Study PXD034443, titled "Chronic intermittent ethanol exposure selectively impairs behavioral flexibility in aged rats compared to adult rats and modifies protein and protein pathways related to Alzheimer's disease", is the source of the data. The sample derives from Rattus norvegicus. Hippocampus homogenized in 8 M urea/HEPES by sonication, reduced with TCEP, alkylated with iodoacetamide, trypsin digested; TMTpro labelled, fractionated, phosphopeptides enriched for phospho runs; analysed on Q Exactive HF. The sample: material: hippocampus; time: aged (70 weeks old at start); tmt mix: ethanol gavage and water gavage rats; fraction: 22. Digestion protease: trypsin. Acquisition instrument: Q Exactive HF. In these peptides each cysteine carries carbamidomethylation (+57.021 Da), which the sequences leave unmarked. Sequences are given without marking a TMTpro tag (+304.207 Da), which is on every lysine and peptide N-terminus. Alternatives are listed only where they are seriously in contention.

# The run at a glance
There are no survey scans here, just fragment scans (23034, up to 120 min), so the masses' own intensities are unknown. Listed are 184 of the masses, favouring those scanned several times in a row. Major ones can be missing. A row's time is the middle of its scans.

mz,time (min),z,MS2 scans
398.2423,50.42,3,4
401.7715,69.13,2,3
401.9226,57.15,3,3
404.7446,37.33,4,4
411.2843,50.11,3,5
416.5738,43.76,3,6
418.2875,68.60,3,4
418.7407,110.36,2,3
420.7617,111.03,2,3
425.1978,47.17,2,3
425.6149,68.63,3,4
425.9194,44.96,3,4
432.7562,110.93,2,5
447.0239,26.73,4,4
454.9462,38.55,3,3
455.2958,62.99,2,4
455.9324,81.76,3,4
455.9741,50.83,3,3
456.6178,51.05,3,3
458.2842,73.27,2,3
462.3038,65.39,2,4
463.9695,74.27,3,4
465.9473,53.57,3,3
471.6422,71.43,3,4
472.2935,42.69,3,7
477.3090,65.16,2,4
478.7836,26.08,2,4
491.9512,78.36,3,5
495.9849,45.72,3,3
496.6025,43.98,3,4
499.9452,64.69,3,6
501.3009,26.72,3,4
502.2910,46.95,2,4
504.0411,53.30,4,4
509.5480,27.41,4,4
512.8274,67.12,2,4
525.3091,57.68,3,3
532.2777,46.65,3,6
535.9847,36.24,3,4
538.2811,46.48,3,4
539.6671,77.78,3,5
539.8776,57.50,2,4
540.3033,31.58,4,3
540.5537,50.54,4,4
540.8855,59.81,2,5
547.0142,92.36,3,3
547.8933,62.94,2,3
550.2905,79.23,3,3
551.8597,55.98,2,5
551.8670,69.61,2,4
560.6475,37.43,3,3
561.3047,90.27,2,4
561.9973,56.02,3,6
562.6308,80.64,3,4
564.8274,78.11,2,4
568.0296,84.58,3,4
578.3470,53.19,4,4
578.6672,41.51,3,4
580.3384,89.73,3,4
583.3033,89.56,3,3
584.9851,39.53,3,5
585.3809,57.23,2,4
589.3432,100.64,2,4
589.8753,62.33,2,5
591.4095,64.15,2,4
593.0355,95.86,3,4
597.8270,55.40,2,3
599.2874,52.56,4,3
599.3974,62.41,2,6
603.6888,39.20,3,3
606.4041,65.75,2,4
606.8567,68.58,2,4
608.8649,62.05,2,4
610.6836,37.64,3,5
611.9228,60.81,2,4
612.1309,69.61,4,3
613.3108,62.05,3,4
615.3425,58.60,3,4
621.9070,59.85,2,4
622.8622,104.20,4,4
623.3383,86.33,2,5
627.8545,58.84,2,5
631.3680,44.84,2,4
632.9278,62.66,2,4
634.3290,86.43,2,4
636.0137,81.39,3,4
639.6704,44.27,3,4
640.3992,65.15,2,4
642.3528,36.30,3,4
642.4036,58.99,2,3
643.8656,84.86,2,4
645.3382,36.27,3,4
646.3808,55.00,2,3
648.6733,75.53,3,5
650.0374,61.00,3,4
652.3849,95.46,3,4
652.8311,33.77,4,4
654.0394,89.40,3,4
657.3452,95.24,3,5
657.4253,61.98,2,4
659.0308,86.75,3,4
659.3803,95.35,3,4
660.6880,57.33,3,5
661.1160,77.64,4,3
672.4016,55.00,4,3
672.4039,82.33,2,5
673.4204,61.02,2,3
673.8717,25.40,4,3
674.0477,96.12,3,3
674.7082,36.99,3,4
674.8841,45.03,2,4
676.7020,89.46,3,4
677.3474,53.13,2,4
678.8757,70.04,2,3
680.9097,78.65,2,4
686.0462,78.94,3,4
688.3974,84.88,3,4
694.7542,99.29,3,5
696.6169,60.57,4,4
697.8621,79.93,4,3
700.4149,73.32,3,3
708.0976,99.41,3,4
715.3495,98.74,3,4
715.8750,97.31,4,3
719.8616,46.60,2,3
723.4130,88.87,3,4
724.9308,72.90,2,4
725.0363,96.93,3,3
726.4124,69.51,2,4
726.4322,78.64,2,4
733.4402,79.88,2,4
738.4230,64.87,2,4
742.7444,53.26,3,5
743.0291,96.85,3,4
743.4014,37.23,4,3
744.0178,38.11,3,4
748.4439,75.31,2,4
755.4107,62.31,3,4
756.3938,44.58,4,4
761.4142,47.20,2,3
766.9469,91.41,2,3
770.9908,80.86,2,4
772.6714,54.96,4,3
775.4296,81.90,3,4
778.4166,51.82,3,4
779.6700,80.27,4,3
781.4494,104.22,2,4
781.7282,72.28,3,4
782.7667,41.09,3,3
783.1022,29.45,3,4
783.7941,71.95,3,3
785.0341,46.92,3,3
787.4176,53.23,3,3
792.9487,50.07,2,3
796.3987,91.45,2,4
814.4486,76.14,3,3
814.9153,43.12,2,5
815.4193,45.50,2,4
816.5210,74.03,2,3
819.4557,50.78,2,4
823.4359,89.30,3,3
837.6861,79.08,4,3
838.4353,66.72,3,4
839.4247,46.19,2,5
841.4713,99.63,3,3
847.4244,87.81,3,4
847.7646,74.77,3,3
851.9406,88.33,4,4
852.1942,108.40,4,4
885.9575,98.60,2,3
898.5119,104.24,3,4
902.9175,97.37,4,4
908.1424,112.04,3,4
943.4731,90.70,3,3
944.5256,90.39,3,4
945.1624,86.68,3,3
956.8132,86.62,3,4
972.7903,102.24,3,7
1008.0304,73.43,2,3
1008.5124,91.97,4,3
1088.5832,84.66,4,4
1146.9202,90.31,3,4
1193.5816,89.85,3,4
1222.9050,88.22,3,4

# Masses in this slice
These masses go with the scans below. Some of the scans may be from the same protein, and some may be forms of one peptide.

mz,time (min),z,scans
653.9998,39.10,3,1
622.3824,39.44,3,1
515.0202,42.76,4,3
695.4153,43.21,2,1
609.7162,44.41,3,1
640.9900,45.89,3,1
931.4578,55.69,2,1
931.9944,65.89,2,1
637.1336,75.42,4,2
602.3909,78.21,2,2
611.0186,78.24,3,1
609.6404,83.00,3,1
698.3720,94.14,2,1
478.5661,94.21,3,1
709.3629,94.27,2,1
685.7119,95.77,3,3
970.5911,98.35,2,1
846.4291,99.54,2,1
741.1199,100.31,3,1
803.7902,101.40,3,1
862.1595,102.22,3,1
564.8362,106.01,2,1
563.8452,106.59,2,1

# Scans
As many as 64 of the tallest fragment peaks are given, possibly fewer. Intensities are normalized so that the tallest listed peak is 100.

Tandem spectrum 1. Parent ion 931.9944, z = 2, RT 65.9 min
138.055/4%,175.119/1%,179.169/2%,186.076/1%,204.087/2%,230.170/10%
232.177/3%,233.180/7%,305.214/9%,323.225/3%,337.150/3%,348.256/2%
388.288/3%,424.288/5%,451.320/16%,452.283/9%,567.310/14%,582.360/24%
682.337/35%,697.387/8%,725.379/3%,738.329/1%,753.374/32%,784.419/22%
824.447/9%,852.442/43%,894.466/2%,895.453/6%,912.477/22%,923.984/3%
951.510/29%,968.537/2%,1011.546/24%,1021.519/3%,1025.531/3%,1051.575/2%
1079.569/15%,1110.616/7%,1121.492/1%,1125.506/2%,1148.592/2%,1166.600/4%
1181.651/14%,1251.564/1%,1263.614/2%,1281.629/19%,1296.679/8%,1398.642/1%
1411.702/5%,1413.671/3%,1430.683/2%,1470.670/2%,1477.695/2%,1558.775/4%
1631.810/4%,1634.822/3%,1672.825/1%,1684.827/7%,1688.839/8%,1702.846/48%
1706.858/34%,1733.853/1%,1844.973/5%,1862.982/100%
Shortlist:
  FDDAVVQSDMK - 99%
From: Heat shock cognate 71 kDa protein (Hspa8, P63018)
Annotation:
305.214,whole tag
424.288,a1
451.320,y1
452.283,b1
567.310,b2
582.360,y2
682.337,b3
697.387,y3
725.379,a4
753.374,b4
784.419,y4
824.447,a5
852.442,b5
894.466,y5-H2O
895.453,y5-NH3
912.477,y5
951.510,b6
1011.546,y6
1051.575,a7
1079.569,b7
1110.616,y7
1148.592,b8-H2O
1166.600,b8
1181.651,y8
1263.614,b9-H2O
1281.629,b9
1296.679,y9
1411.702,y10
1862.982,prec

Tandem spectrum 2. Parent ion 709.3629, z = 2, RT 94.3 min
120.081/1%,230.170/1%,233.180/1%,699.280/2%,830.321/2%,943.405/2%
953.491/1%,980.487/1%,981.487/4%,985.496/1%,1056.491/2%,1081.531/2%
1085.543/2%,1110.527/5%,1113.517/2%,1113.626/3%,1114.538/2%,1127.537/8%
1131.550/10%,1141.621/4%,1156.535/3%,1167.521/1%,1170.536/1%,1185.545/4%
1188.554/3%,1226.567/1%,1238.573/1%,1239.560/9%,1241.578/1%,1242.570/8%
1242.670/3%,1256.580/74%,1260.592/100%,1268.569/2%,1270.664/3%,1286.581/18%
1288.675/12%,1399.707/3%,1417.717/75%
Shortlist:
  GILMSALEEE with a sodium ion in place of a proton (+21.982 Da) (unlocalised) - 40%
From: Phosphatidate cytidylyltransferase 2 (Cds2, Q91XU8), if the peptide is right
Annotation:
699.280,y6
830.321,y7
943.405,y8
1056.491,y9
1113.626,a8
1141.621,b8
1242.670,a9
1270.664,b9
1417.717,prec

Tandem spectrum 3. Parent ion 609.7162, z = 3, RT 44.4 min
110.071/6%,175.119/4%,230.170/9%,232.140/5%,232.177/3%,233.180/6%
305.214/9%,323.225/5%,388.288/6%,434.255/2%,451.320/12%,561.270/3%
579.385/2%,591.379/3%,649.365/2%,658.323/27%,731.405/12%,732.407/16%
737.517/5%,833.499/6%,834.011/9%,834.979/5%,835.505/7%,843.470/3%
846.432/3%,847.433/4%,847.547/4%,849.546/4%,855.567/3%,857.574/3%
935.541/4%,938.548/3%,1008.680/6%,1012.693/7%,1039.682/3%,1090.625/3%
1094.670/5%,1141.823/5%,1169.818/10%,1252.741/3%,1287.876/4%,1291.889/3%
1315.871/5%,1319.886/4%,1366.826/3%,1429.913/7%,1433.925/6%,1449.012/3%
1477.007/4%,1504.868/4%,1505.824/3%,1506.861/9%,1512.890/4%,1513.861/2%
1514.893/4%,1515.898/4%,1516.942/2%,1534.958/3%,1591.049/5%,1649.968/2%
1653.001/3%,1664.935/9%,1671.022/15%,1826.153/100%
Shortlist:
  KKPPLNSM - 80%
From: EWS RNA-binding protein 1 (Ewsr1, A0A140UHY3), if the peptide is right
Annotation:
305.214,whole tag
561.270,y5
658.323,y6
737.517,b1
1090.625,y7
1141.823,a2
1169.818,b2
1449.012,a5
1477.007,b5
1591.049,b6

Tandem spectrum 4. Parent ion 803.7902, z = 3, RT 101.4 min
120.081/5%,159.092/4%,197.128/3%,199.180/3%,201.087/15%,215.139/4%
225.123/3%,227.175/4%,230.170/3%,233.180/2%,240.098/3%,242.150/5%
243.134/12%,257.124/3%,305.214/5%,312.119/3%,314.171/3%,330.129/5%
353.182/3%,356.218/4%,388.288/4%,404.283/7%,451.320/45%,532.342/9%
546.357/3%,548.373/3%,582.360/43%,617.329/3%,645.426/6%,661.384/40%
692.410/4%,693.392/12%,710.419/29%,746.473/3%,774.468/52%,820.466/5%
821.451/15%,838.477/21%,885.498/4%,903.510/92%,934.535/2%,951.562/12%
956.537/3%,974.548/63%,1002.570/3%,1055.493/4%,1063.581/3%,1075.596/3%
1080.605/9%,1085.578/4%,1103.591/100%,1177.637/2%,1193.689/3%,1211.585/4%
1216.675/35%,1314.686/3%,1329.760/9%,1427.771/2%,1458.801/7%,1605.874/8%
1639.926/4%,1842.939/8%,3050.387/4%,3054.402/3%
Shortlist:
  VQELEAELLELQQMK - 99%
From: Similar to paraneoplastic antigen (Predicted) (Cdr2l, A6HKM0)
Annotation:
199.180,int LL-CO
201.087,int EA
215.139,int EL-CO
225.123,int EL-H2O
227.175,int LL
242.150,int LQ
243.134,int EL
257.124,int QQ
305.214,whole tag
312.119,int EAE-H2O
314.171,int LEA
330.129,int EAE
356.218,int ELL
404.283,b1
451.320,y1
532.342,b2
582.360,y2
661.384,b3
692.410,y3-H2O
693.392,y3-NH3
710.419,y3
746.473,a4
774.468,b4
820.466,y4-H2O
821.451,y4-NH3
838.477,y4
885.498,b5-H2O
903.510,b5
934.535,y5-NH3
951.562,y5
956.537,b6-H2O
974.548,b6
1063.581,y6-NH3
1075.596,a7
1080.605,y6
1085.578,b7-H2O
1103.591,b7
1193.689,y7
1216.675,b8
1329.760,b9
1458.801,b10

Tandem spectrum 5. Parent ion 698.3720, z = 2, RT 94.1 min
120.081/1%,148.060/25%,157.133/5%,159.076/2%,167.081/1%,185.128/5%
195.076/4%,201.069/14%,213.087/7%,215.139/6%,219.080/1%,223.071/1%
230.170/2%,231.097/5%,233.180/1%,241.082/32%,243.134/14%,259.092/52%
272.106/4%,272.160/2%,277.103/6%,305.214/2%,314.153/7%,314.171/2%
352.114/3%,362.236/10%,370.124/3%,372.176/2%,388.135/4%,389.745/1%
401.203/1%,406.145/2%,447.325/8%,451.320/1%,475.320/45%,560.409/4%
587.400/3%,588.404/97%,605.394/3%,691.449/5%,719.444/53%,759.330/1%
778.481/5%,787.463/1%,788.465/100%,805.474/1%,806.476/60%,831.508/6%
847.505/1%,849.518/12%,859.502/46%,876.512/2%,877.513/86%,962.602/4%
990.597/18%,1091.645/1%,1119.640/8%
Shortlist:
  GILMSALEEE - 99%
From: Phosphatidate cytidylyltransferase 2 (Cds2, Q91XU8)
Annotation:
148.060,y1
157.133,int AL-CO
159.076,int SA
185.128,int AL
201.069,int MS-H2O
215.139,int LE-CO
219.080,int MS
243.134,int LE
259.092,y2-H2O
272.160,int SAL
277.103,y2
305.214,whole tag
314.171,int ALE
362.236,b1
372.176,int LEE
388.135,y3-H2O
401.203,int SALE
406.145,y3
447.325,a2
475.320,b2
560.409,a3
588.404,b3
691.449,a4
719.444,b4
778.481,a5
788.465,b5-H2O
806.476,b5
849.518,a6
859.502,b6-H2O
877.513,b6
962.602,a7
990.597,b7
1091.645,a8
1119.640,b8

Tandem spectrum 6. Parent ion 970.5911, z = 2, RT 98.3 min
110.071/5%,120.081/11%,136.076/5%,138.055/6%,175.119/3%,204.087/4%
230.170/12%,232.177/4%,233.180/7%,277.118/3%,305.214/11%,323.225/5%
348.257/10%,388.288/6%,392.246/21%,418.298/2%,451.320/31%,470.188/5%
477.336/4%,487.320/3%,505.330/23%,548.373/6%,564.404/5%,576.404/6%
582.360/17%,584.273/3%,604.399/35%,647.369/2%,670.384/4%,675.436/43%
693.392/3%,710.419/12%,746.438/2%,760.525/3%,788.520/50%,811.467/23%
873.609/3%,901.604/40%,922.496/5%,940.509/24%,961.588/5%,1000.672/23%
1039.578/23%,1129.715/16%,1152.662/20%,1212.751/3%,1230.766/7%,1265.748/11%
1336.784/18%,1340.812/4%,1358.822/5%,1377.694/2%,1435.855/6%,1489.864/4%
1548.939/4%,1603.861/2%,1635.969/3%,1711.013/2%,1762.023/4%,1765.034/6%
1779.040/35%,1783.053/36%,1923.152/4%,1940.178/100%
Shortlist:
  SLVALLVETQMK - 99%
From: SWI/SNF related, matrix associated, actin dependent regulator of chromatin, subfamily c, member 2 (Smarcc2, D4A510)
Annotation:
305.214,whole tag
392.246,b1
451.320,y1
477.336,a2
487.320,b2-H2O
505.330,b2
576.404,a3
582.360,y2
604.399,b3
675.436,b4
693.392,y3-NH3
710.419,y3
760.525,a5
788.520,b5
811.467,y4
873.609,a6
901.604,b6
922.496,y5-H2O
940.509,y5
961.588,prec-H2O++
1000.672,b7
1039.578,y6
1129.715,b8
1152.662,y7
1212.751,b9-H2O
1230.766,b9
1265.748,y8
1336.784,y9
1340.812,b10-H2O
1358.822,b10
1435.855,y10
1489.864,b11
1548.939,y11
1940.178,prec

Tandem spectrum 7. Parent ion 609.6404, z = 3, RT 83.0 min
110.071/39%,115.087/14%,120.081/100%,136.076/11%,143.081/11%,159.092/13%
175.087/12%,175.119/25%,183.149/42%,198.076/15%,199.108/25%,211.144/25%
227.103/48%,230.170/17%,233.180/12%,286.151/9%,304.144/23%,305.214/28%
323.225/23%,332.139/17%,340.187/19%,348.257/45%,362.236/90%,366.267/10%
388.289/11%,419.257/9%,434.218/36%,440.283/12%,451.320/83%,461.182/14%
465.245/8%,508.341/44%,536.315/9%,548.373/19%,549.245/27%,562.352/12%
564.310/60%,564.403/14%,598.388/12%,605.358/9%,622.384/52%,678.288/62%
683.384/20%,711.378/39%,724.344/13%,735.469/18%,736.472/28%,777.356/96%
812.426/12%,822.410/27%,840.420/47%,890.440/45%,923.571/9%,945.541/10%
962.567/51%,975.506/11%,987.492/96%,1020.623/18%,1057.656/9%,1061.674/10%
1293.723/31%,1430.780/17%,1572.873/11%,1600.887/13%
Shortlist:
  GW(ox)FEPLVEDMQR - 90%
From: Apolipoprotein E (Apoe, P02650)
Annotation:
120.081,imm(F)
159.092,imm(W)
175.119,y1
183.149,int PL-CO
199.108,int EP-CO
211.144,int PL
227.103,int EP
286.151,y2-NH3
305.214,whole tag
340.187,int EPL
362.236,b1
434.218,y3
536.315,a2
549.245,y4
564.310,b2
678.288,y5
683.384,a3
711.378,b3
724.344,y11-H2O++
777.356,y6
812.426,a4
822.410,b4-H2O
840.420,b4
890.440,y7
987.492,y8

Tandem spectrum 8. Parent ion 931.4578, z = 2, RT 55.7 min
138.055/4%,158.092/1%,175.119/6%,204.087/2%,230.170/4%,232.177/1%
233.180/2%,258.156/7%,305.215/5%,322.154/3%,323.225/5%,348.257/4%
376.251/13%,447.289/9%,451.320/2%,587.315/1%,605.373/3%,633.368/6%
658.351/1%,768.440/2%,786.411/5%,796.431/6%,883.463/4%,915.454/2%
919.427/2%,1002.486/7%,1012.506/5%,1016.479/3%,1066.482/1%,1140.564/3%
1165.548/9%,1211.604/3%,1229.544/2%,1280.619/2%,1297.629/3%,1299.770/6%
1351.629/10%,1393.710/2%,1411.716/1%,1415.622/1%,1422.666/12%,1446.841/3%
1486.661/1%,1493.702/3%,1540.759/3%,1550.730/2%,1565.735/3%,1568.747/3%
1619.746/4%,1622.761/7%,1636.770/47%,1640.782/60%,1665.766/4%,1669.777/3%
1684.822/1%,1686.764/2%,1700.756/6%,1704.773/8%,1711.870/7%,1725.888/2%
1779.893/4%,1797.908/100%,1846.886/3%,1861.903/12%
Shortlist:
  AAWYSEQASIEM(ox)R - 99%
From: C-terminal-binding protein 1 (Ctbp1, Q9Z2F5)
Annotation:
158.092,y1-NH3
175.119,y1
258.156,y2-CH4SO
305.215,whole tag
322.154,y2
348.257,a1
376.251,b1
447.289,b2
587.315,y5-CH4SO
605.373,a3
633.368,b3
658.351,y6-CH4SO
768.440,a4
786.411,y7-CH4SO
796.431,b4
883.463,b5
915.454,y8-CH4SO
1002.486,y9-CH4SO
1012.506,b6
1066.482,y9
1140.564,b7
1165.548,y10-CH4SO
1211.604,b8
1229.544,y10
1280.619,b9-H2O
1351.629,y11-CH4SO
1393.710,b10-H2O
1411.716,b10
1415.622,y11
1422.666,y12-CH4SO
1486.661,y12
1540.759,b11
1669.777,b12-H2O
1861.903,prec

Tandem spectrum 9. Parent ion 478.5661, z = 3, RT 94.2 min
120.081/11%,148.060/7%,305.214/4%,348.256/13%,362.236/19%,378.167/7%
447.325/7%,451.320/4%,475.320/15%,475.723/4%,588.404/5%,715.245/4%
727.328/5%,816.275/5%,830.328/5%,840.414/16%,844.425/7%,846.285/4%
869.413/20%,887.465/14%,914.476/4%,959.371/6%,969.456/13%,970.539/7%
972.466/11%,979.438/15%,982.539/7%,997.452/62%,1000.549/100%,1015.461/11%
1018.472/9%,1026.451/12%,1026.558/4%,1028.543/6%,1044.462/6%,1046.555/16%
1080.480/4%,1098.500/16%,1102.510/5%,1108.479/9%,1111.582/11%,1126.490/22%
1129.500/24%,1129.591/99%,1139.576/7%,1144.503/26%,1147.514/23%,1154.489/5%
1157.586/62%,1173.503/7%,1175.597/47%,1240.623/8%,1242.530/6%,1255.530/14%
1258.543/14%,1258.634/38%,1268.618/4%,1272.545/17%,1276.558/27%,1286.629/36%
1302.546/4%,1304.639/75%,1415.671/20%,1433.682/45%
Shortlist: unidentified

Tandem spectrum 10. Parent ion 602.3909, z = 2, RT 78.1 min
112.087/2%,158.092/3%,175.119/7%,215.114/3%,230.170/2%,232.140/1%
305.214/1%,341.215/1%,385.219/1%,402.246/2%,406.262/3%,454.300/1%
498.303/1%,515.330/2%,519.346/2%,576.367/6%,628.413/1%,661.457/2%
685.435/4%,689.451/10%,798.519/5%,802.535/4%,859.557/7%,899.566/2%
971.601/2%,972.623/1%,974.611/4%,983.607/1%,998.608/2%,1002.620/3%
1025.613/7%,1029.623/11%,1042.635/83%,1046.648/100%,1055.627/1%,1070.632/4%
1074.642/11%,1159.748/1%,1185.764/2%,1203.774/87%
Shortlist:
  TLGILGLGR - 50%
  TLGIIGLGR - 50%
From: C-terminal-binding protein 1 (Ctbp1, Q9Z2F5) (or a close relative)
Annotation under the best match:
112.087,imm(R-NH3)
158.092,y1-NH3
175.119,y1
215.114,y2-NH3
232.140,y2
305.214,whole tag
385.219,y4-NH3
402.246,y4
406.262,b1
498.303,y5-NH3
515.330,y5
519.346,b2
576.367,b3
628.413,y6
661.457,a4
685.435,y7
689.451,b4
798.519,y8
802.535,b5
859.557,b6
1203.774,prec

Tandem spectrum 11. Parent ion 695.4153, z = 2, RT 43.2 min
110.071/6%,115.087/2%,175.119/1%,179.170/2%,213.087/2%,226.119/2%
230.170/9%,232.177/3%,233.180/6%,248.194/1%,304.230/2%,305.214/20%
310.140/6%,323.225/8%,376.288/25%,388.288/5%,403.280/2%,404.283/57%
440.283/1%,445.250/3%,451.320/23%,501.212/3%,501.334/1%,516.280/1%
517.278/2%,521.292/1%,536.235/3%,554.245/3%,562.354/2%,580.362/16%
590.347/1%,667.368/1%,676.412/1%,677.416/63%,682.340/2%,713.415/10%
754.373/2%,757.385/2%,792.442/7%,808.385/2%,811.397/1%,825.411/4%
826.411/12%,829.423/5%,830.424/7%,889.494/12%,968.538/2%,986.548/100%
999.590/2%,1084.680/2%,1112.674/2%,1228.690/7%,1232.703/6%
Shortlist:
  VPPDPEK - 99%
From: Sorting nexin 4 (Snx4, E9PU13)
Annotation:
213.087,int PD
305.214,whole tag
310.140,int PPD
376.288,a1
404.283,b1
445.250,y5++
451.320,y1
501.334,b2
536.235,int PPDPE
562.354,y2-H2O
580.362,y2
677.416,y3
713.415,b4
792.442,y4
889.494,y5
968.538,y6-H2O
986.548,y6

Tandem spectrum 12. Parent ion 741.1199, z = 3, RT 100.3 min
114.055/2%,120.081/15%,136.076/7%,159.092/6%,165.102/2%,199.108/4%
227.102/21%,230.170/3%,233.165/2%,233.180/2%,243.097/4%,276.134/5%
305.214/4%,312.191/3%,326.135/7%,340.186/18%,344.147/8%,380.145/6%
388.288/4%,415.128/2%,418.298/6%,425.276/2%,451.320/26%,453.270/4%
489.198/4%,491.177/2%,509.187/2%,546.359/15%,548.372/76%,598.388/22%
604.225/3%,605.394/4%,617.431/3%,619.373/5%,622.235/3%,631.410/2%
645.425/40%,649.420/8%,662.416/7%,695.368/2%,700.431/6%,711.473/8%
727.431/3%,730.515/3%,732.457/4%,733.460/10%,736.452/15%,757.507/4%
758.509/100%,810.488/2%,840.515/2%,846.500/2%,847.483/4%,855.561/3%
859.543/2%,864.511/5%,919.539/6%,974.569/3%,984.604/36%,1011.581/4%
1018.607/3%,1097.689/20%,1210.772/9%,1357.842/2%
Shortlist:
  LQVLPELLFQSTPK - 99%
From: Slit homolog 3 protein (Slit3, O88280)
Annotation:
120.081,imm(F)
199.108,int TP
227.102,int PE
276.134,int FQ
305.214,whole tag
340.186,int LPE
418.298,b1
451.320,y1
453.270,int LPEL
546.359,b2
548.372,y2
617.431,a3
619.373,y8++
631.410,y3-H2O
645.425,b3
649.420,y3
730.515,a4
736.452,y4
758.509,b4
846.500,y5-H2O
847.483,y5-NH3
855.561,b5
864.511,y5
984.604,b6
1011.581,y6
1097.689,b7
1210.772,b8
1357.842,b9

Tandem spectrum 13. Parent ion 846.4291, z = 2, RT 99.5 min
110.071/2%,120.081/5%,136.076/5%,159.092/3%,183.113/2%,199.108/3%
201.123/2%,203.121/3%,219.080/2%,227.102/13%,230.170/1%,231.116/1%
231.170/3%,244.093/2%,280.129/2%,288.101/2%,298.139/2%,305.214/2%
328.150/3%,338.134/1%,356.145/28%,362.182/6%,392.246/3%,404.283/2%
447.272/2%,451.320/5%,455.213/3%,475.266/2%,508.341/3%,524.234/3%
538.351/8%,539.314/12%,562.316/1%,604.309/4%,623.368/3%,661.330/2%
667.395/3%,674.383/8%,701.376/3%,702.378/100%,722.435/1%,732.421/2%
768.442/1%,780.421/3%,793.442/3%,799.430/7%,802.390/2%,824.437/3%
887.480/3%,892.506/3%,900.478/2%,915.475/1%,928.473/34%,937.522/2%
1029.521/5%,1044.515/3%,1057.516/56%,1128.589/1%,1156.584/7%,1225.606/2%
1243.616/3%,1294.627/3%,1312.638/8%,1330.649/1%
Shortlist:
  SFYPEEVSSMVL - 99%
From: Heat shock cognate 71 kDa protein (Hspa8, P63018)
Annotation:
120.081,imm(F)
136.076,imm(Y)
199.108,int PE-CO
203.121,int MV-CO
219.080,int SM
227.102,int PE
231.116,int MV
231.170,y2
305.214,whole tag
338.134,int PEE-H2O
356.145,int PEE
392.246,b1
455.213,int PEEV
539.314,b2
674.383,a3
702.378,b3
799.430,b4
900.478,a5
928.473,b5
1029.521,a6
1057.516,b6
1128.589,a7
1156.584,b7
1225.606,b8-H2O
1243.616,b8
1312.638,b9-H2O
1330.649,b9

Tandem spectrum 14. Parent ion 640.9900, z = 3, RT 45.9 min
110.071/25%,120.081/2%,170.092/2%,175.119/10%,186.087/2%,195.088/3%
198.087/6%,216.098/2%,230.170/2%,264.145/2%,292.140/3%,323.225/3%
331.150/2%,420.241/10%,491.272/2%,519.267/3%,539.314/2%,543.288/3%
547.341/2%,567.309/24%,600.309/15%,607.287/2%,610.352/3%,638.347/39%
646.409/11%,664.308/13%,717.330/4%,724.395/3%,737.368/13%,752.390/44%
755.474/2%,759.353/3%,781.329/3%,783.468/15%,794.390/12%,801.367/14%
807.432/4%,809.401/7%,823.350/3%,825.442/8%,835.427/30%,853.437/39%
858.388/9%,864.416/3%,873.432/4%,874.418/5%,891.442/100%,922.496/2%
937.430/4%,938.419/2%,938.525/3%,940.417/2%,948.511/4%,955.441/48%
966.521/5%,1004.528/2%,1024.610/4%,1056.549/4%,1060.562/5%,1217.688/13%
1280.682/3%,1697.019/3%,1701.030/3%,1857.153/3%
Shortlist:
  DFANTIPGHGGIM(ox)DR - 99%
From: Phosphatidate cytidylyltransferase 2 (Cds2, Q91XU8) (or a close relative)
Annotation:
110.071,imm(H)
120.081,imm(F)
175.119,y1
186.087,int AN
195.088,int GH
198.087,int NT-H2O
216.098,int NT
292.140,int PGH
420.241,b1
519.267,int PGHGGI
539.314,a2
543.288,y5-CH4SO
567.309,b2
600.309,y6-CH4SO
607.287,y5
610.352,a3
638.347,b3
664.308,y6
724.395,a4
737.368,y7-CH4SO
752.390,b4
794.390,y8-CH4SO
801.367,y7
825.442,a5
835.427,b5-H2O
853.437,b5
858.388,y8
891.442,y9-CH4SO
937.430,y9-H2O
938.419,y9-NH3
938.525,a6
948.511,b6-H2O
955.441,y9
966.521,b6
1004.528,y10-CH4SO

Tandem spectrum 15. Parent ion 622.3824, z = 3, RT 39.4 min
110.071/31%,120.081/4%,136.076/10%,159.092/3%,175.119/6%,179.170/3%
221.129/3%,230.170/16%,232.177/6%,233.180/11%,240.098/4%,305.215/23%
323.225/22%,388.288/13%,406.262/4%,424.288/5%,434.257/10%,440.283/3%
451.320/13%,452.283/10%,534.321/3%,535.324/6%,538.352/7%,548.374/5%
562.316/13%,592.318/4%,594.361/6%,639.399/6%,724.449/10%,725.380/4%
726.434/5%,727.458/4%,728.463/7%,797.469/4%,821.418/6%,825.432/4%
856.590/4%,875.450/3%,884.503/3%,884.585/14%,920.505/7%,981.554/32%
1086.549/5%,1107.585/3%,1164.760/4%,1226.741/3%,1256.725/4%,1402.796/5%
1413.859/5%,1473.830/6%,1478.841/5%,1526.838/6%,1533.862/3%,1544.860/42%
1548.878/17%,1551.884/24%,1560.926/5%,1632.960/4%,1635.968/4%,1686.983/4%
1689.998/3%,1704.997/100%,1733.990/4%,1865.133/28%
Shortlist:
  FKPSASTSK - 99%
From: Electrogenic aspartate/glutamate antiporter SLC25A13, mitochondrial (Slc25a13, F1LZW6)
Annotation:
120.081,imm(F)
305.215,whole tag
424.288,a1
451.320,y1
452.283,b1
538.352,y2
639.399,y3
726.434,y4
797.469,y5
856.590,a2
884.503,y6
884.585,b2
981.554,y7
1226.741,b6
1413.859,y8
1865.133,prec

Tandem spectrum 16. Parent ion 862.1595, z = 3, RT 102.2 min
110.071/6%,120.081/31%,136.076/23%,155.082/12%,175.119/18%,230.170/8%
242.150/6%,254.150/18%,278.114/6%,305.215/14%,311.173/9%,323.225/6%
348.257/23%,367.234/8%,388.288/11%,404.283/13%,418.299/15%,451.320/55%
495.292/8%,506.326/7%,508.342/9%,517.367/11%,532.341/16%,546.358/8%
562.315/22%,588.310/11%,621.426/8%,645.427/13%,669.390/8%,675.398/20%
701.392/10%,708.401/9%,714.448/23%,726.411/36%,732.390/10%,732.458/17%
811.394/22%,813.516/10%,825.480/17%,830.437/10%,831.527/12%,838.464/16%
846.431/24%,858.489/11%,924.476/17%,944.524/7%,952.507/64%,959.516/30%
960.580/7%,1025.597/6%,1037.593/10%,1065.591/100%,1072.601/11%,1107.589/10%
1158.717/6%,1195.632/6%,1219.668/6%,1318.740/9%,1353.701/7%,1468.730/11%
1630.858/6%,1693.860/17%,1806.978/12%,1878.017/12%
Shortlist:
  LQEYNIPGVIQSLVGW(diox)K - 90%
From: Phosphatidate cytidylyltransferase 2 (Cds2, Q91XU8)
Annotation:
136.076,imm(Y)
254.150,int PGV
305.215,whole tag
367.234,int IPGV
418.299,b1
451.320,y1
495.292,int PGVIQ
546.358,b2
669.390,y2
675.398,b3
708.401,y3-H2O
726.411,y3
825.480,y4
838.464,b4
952.507,b5
1025.597,y6
1037.593,a6
1065.591,b6
1219.668,b8
1318.740,b9

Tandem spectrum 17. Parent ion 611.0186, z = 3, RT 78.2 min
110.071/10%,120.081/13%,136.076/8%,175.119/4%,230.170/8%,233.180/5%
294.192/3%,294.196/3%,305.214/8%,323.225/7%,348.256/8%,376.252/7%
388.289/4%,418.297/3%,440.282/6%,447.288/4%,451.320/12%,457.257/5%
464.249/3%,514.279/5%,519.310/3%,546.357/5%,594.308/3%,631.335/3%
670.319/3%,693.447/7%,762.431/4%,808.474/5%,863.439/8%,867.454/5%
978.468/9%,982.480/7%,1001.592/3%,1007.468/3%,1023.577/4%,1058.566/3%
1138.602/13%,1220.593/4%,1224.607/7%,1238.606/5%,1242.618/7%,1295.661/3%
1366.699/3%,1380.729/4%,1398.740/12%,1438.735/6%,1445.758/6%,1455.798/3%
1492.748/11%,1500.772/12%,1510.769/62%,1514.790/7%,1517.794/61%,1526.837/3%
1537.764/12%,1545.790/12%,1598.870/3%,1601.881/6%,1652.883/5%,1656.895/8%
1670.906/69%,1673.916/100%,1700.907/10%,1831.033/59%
Shortlist:
  AAVQVLDDIEK with a sodium ion in place of a proton (+21.982 Da) (unlocalised) - 40%
From: Methylmalonyl-CoA mutase, mitochondrial (Mmut, D3ZKG1), if the peptide is right
Annotation:
305.214,whole tag
348.256,a1
376.252,b1
447.288,b2
451.320,y1
546.357,b3
693.447,y3
808.474,y4
1023.577,b7
1058.566,y6
1138.602,b8
1380.729,b10
1455.798,y10
1831.033,prec

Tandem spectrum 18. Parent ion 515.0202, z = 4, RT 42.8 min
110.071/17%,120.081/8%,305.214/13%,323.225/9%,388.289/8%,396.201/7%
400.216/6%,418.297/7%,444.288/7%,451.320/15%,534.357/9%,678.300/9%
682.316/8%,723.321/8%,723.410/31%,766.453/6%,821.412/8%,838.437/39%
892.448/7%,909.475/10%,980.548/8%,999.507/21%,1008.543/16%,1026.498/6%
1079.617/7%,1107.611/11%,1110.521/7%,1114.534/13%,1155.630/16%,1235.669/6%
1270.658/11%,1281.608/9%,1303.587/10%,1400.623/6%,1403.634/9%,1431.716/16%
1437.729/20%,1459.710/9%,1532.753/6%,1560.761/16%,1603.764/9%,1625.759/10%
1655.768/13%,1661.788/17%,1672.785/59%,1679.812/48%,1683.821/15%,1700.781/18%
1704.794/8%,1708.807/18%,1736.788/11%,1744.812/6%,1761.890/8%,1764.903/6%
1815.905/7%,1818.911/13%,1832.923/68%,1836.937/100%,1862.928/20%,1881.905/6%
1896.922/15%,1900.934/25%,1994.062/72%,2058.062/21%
Shortlist:
  RFDDAVVQSDM(ox)K with a sodium ion in place of a proton (+21.982 Da) (unlocalised) - 90%
From: Heat shock cognate 71 kDa protein (Hspa8, P63018)
Annotation:
120.081,imm(F)
305.214,whole tag
451.320,y1
534.357,y2-CH4SO
723.410,b3
821.412,b4-NH3
838.437,b4
892.448,b5-NH3
909.475,b5
980.548,a6
1008.543,b6
1079.617,a7
1107.611,b7
1155.630,y8-CH4SO
1235.669,b8
1270.658,y9-CH4SO
1431.716,a10
1459.710,b10
1532.753,y11-CH4SO

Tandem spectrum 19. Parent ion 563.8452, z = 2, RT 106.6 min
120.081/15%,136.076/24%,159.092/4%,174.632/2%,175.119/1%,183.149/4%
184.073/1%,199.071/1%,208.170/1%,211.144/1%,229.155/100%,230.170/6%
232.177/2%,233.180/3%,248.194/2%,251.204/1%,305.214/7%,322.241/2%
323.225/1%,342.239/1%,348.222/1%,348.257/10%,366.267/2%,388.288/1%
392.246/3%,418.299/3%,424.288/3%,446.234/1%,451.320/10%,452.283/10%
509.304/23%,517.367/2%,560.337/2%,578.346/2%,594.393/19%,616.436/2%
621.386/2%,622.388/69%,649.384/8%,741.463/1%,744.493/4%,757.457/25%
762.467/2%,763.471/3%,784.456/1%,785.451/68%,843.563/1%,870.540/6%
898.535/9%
Shortlist:
  FGLYLPL - 90%
From: Electrogenic aspartate/glutamate antiporter SLC25A13, mitochondrial (Slc25a13, F1LZW6)
Annotation:
120.081,imm(F)
136.076,imm(Y)
211.144,y2-H2O
229.155,y2
305.214,whole tag
342.239,y3
424.288,a1
452.283,b1
509.304,b2
594.393,a3
622.388,b3
757.457,a4
785.451,b4
870.540,a5
898.535,b5

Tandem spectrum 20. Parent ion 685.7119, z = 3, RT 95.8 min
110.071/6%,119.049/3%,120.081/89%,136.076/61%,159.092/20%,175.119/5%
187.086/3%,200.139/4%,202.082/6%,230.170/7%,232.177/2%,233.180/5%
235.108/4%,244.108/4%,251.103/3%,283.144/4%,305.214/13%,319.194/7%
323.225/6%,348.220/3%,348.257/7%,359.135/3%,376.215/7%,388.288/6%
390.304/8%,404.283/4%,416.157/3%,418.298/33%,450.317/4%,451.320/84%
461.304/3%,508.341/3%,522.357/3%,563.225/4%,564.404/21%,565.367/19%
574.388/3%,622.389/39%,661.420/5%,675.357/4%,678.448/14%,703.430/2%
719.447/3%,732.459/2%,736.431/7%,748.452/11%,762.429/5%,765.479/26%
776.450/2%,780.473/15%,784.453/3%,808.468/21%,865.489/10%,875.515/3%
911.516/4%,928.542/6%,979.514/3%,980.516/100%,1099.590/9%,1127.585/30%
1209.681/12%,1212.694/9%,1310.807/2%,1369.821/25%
Shortlist:
  IFGWGDFYSNIK - 99%
From: Neurexophilin-3 (Nxph3, Q9Z2N5)
Annotation:
120.081,imm(F)
136.076,imm(Y)
159.092,imm(W)
202.082,int SN
244.108,int GW
251.103,int YS
305.214,whole tag
359.135,int WGD
390.304,a1
416.157,int GWGD
418.298,b1
451.320,y1
564.404,y2
565.367,b2
622.389,b3
661.420,y3-NH3
678.448,y3
748.452,y4-NH3
765.479,y4
780.473,a4
808.468,b4
865.489,b5
911.516,y5-NH3
928.542,y5
980.516,b6
1099.590,a7
1127.585,b7

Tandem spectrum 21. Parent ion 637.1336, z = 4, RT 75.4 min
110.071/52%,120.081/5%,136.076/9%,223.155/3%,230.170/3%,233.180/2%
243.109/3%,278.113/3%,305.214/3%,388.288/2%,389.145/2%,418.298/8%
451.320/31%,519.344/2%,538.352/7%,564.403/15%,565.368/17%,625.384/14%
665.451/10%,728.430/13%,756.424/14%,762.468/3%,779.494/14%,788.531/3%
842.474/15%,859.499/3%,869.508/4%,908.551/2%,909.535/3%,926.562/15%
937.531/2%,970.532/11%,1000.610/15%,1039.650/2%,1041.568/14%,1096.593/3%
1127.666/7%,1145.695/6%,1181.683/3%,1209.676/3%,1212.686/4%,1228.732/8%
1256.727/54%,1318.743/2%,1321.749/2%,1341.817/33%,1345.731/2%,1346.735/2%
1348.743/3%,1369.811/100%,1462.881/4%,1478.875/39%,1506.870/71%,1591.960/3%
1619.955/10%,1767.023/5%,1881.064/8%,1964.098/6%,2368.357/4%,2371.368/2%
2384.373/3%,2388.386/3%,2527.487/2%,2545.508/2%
Shortlist:
  LTLRPDQQLHIFNTLK - 99%
From: Phosphatidate cytidylyltransferase 2 (Cds2, Q91XU8)
Annotation:
110.071,imm(H)
120.081,imm(F)
305.214,whole tag
418.298,b1
451.320,y1
519.344,b2
564.403,y2
665.451,y3
762.468,y4-NH3
779.494,y4
788.531,b4
908.551,y5-H2O
909.535,y5-NH3
926.562,y5
1000.610,b6
1039.650,y6
1228.732,a8
1256.727,b8
1341.817,a9
1369.811,b9
1478.875,a10
1506.870,b10
1591.960,a11
1619.955,b11
1767.023,b12
1881.064,b13
1964.098,b14-H2O
2545.508,prec

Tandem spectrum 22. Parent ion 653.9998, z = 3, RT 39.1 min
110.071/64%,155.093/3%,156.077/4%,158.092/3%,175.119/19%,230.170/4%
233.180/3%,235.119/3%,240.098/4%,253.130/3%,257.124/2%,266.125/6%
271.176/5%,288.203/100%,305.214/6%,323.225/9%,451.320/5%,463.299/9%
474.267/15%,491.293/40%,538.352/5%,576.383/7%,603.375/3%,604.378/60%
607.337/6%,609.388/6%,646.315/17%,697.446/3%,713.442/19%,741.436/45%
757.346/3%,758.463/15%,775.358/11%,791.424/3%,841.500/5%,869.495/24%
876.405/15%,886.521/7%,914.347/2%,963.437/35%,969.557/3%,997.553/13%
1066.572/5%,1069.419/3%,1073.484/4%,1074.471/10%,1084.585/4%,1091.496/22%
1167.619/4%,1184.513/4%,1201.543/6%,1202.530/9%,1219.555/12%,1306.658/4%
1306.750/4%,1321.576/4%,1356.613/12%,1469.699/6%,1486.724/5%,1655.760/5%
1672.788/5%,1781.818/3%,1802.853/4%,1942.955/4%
Shortlist:
  WIHQQSTEGDADIR - 99%
From: Death-associated protein kinase 1 (Dapk1, A0A0G2K5V8)
Annotation:
110.071,imm(H)
158.092,y1-NH3
175.119,y1
257.124,int QQ
266.125,int HQ
271.176,y2-NH3
288.203,y2
305.214,whole tag
463.299,a1
474.267,y4
491.293,b1
576.383,a2
604.378,b2
646.315,y6
713.442,a3
741.436,b3
757.346,y7-H2O
775.358,y7
841.500,a4
869.495,b4
876.405,y8
963.437,y9
969.557,a5
997.553,b5
1066.572,b6-H2O
1073.484,y10-H2O
1074.471,y10-NH3
1084.585,b6
1091.496,y10
1167.619,b7-H2O
1201.543,y11-H2O
1202.530,y11-NH3
1219.555,y11
1356.613,y12
1469.699,y13
1486.724,b10
1655.760,b12-NH3
1672.788,b12

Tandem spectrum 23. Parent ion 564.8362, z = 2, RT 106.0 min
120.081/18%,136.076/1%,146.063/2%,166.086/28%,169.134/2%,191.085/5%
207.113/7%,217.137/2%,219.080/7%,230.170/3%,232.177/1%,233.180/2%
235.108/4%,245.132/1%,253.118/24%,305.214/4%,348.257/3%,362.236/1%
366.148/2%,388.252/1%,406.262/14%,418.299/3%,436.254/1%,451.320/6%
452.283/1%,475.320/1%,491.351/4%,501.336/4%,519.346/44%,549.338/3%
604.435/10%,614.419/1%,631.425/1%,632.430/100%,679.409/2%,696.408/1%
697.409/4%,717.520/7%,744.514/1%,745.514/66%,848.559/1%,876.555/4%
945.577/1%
Shortlist:
  TLLLMSF - 99%
From: Trafficking protein particle complex subunit 10 (Trappc10, F1MAQ4)
Annotation:
120.081,imm(F)
166.086,y1
191.085,int MS-CO
217.137,int LM-CO
219.080,int MS
235.108,y2-H2O
245.132,int LM
253.118,y2
305.214,whole tag
366.148,y3-H2O
406.262,b1
491.351,a2
501.336,b2-H2O
519.346,b2
604.435,a3
614.419,b3-H2O
632.430,b3
717.520,a4
745.514,b4
848.559,a5
876.555,b5
945.577,b6-H2O

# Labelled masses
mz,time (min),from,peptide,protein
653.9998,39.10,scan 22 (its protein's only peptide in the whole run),WIHQQSTEGDADIR,Dapk1 (rests on one peptide)
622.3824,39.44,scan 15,FKPSASTSK,Slc25a13
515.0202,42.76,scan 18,"RFDDAVVQSDM(ox)K, carrying a sodium ion in place of a proton (+21.982 Da) at an undetermined site",Hspa8
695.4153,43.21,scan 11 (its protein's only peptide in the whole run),VPPDPEK,Snx4 (rests on one peptide)
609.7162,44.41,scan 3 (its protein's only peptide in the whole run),KKPPLNSM (uncertain),"Ewsr1, if the peptide is right (rests on one peptide)"
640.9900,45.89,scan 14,DFANTIPGHGGIM(ox)DR,Cds2 (or a close relative)
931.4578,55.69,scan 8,AAWYSEQASIEM(ox)R,Ctbp1
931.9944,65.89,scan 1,FDDAVVQSDMK,Hspa8
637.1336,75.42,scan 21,LTLRPDQQLHIFNTLK,Cds2
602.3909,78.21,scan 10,TLGILGLGR (I or L uncertain),Ctbp1 (or a close relative)
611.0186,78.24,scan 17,AAVQVLDDIEK with a sodium ion in place of a proton (+21.982 Da); the site is not settled (only a guess),"Mmut, if the peptide is right"
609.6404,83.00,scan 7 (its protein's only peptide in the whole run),GW(ox)FEPLVEDMQR,Apoe (rests on one peptide)
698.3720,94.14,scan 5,GILMSALEEE,Cds2
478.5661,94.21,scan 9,unknown,-
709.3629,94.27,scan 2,GILMSALEEE with a sodium ion in place of a proton (+21.982 Da) (unlocalised) (only a guess),"Cds2, if the peptide is right"
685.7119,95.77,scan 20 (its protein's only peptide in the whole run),IFGWGDFYSNIK,Nxph3 (rests on one peptide)
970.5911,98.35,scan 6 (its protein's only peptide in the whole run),SLVALLVETQMK,Smarcc2 (rests on one peptide)
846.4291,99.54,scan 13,SFYPEEVSSMVL,Hspa8
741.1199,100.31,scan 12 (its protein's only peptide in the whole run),LQVLPELLFQSTPK,Slit3 (rests on one peptide)
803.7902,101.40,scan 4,VQELEAELLELQQMK,Cdr2l
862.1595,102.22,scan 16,LQEYNIPGVIQSLVGW(diox)K,Cds2
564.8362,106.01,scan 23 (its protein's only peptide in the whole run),TLLLMSF,Trappc10 (rests on one peptide)
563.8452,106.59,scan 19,FGLYLPL,Slc25a13

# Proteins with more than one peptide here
- Scans 1, 13 and 18: 3 peptides of Heat shock cognate 71 kDa protein (Hspa8, P63018). These scans cover residues 77-88 and 113-124 of its 646 residues.
- Scans 5, 14, 16 and 21: 4 peptides of Phosphatidate cytidylyltransferase 2 (Cds2, Q91XU8). These scans cover residues 311-327, 366-380, 412-427 and 434-443 of its 443 residues. 1 of the peptides could also come from a close relative. Scan 2 may belong here too.
- Scans 8 and 10: 2 peptides of C-terminal-binding protein 1 (Ctbp1, Q9Z2F5). These scans cover residues 165-173 and 305-317 of its 430 residues. 1 of the peptides could also come from a close relative.
- Scans 15 and 19: 2 peptides of Electrogenic aspartate/glutamate antiporter SLC25A13, mitochondrial (Slc25a13, F1LZW6). These scans cover residues 655-670 of its 676 residues.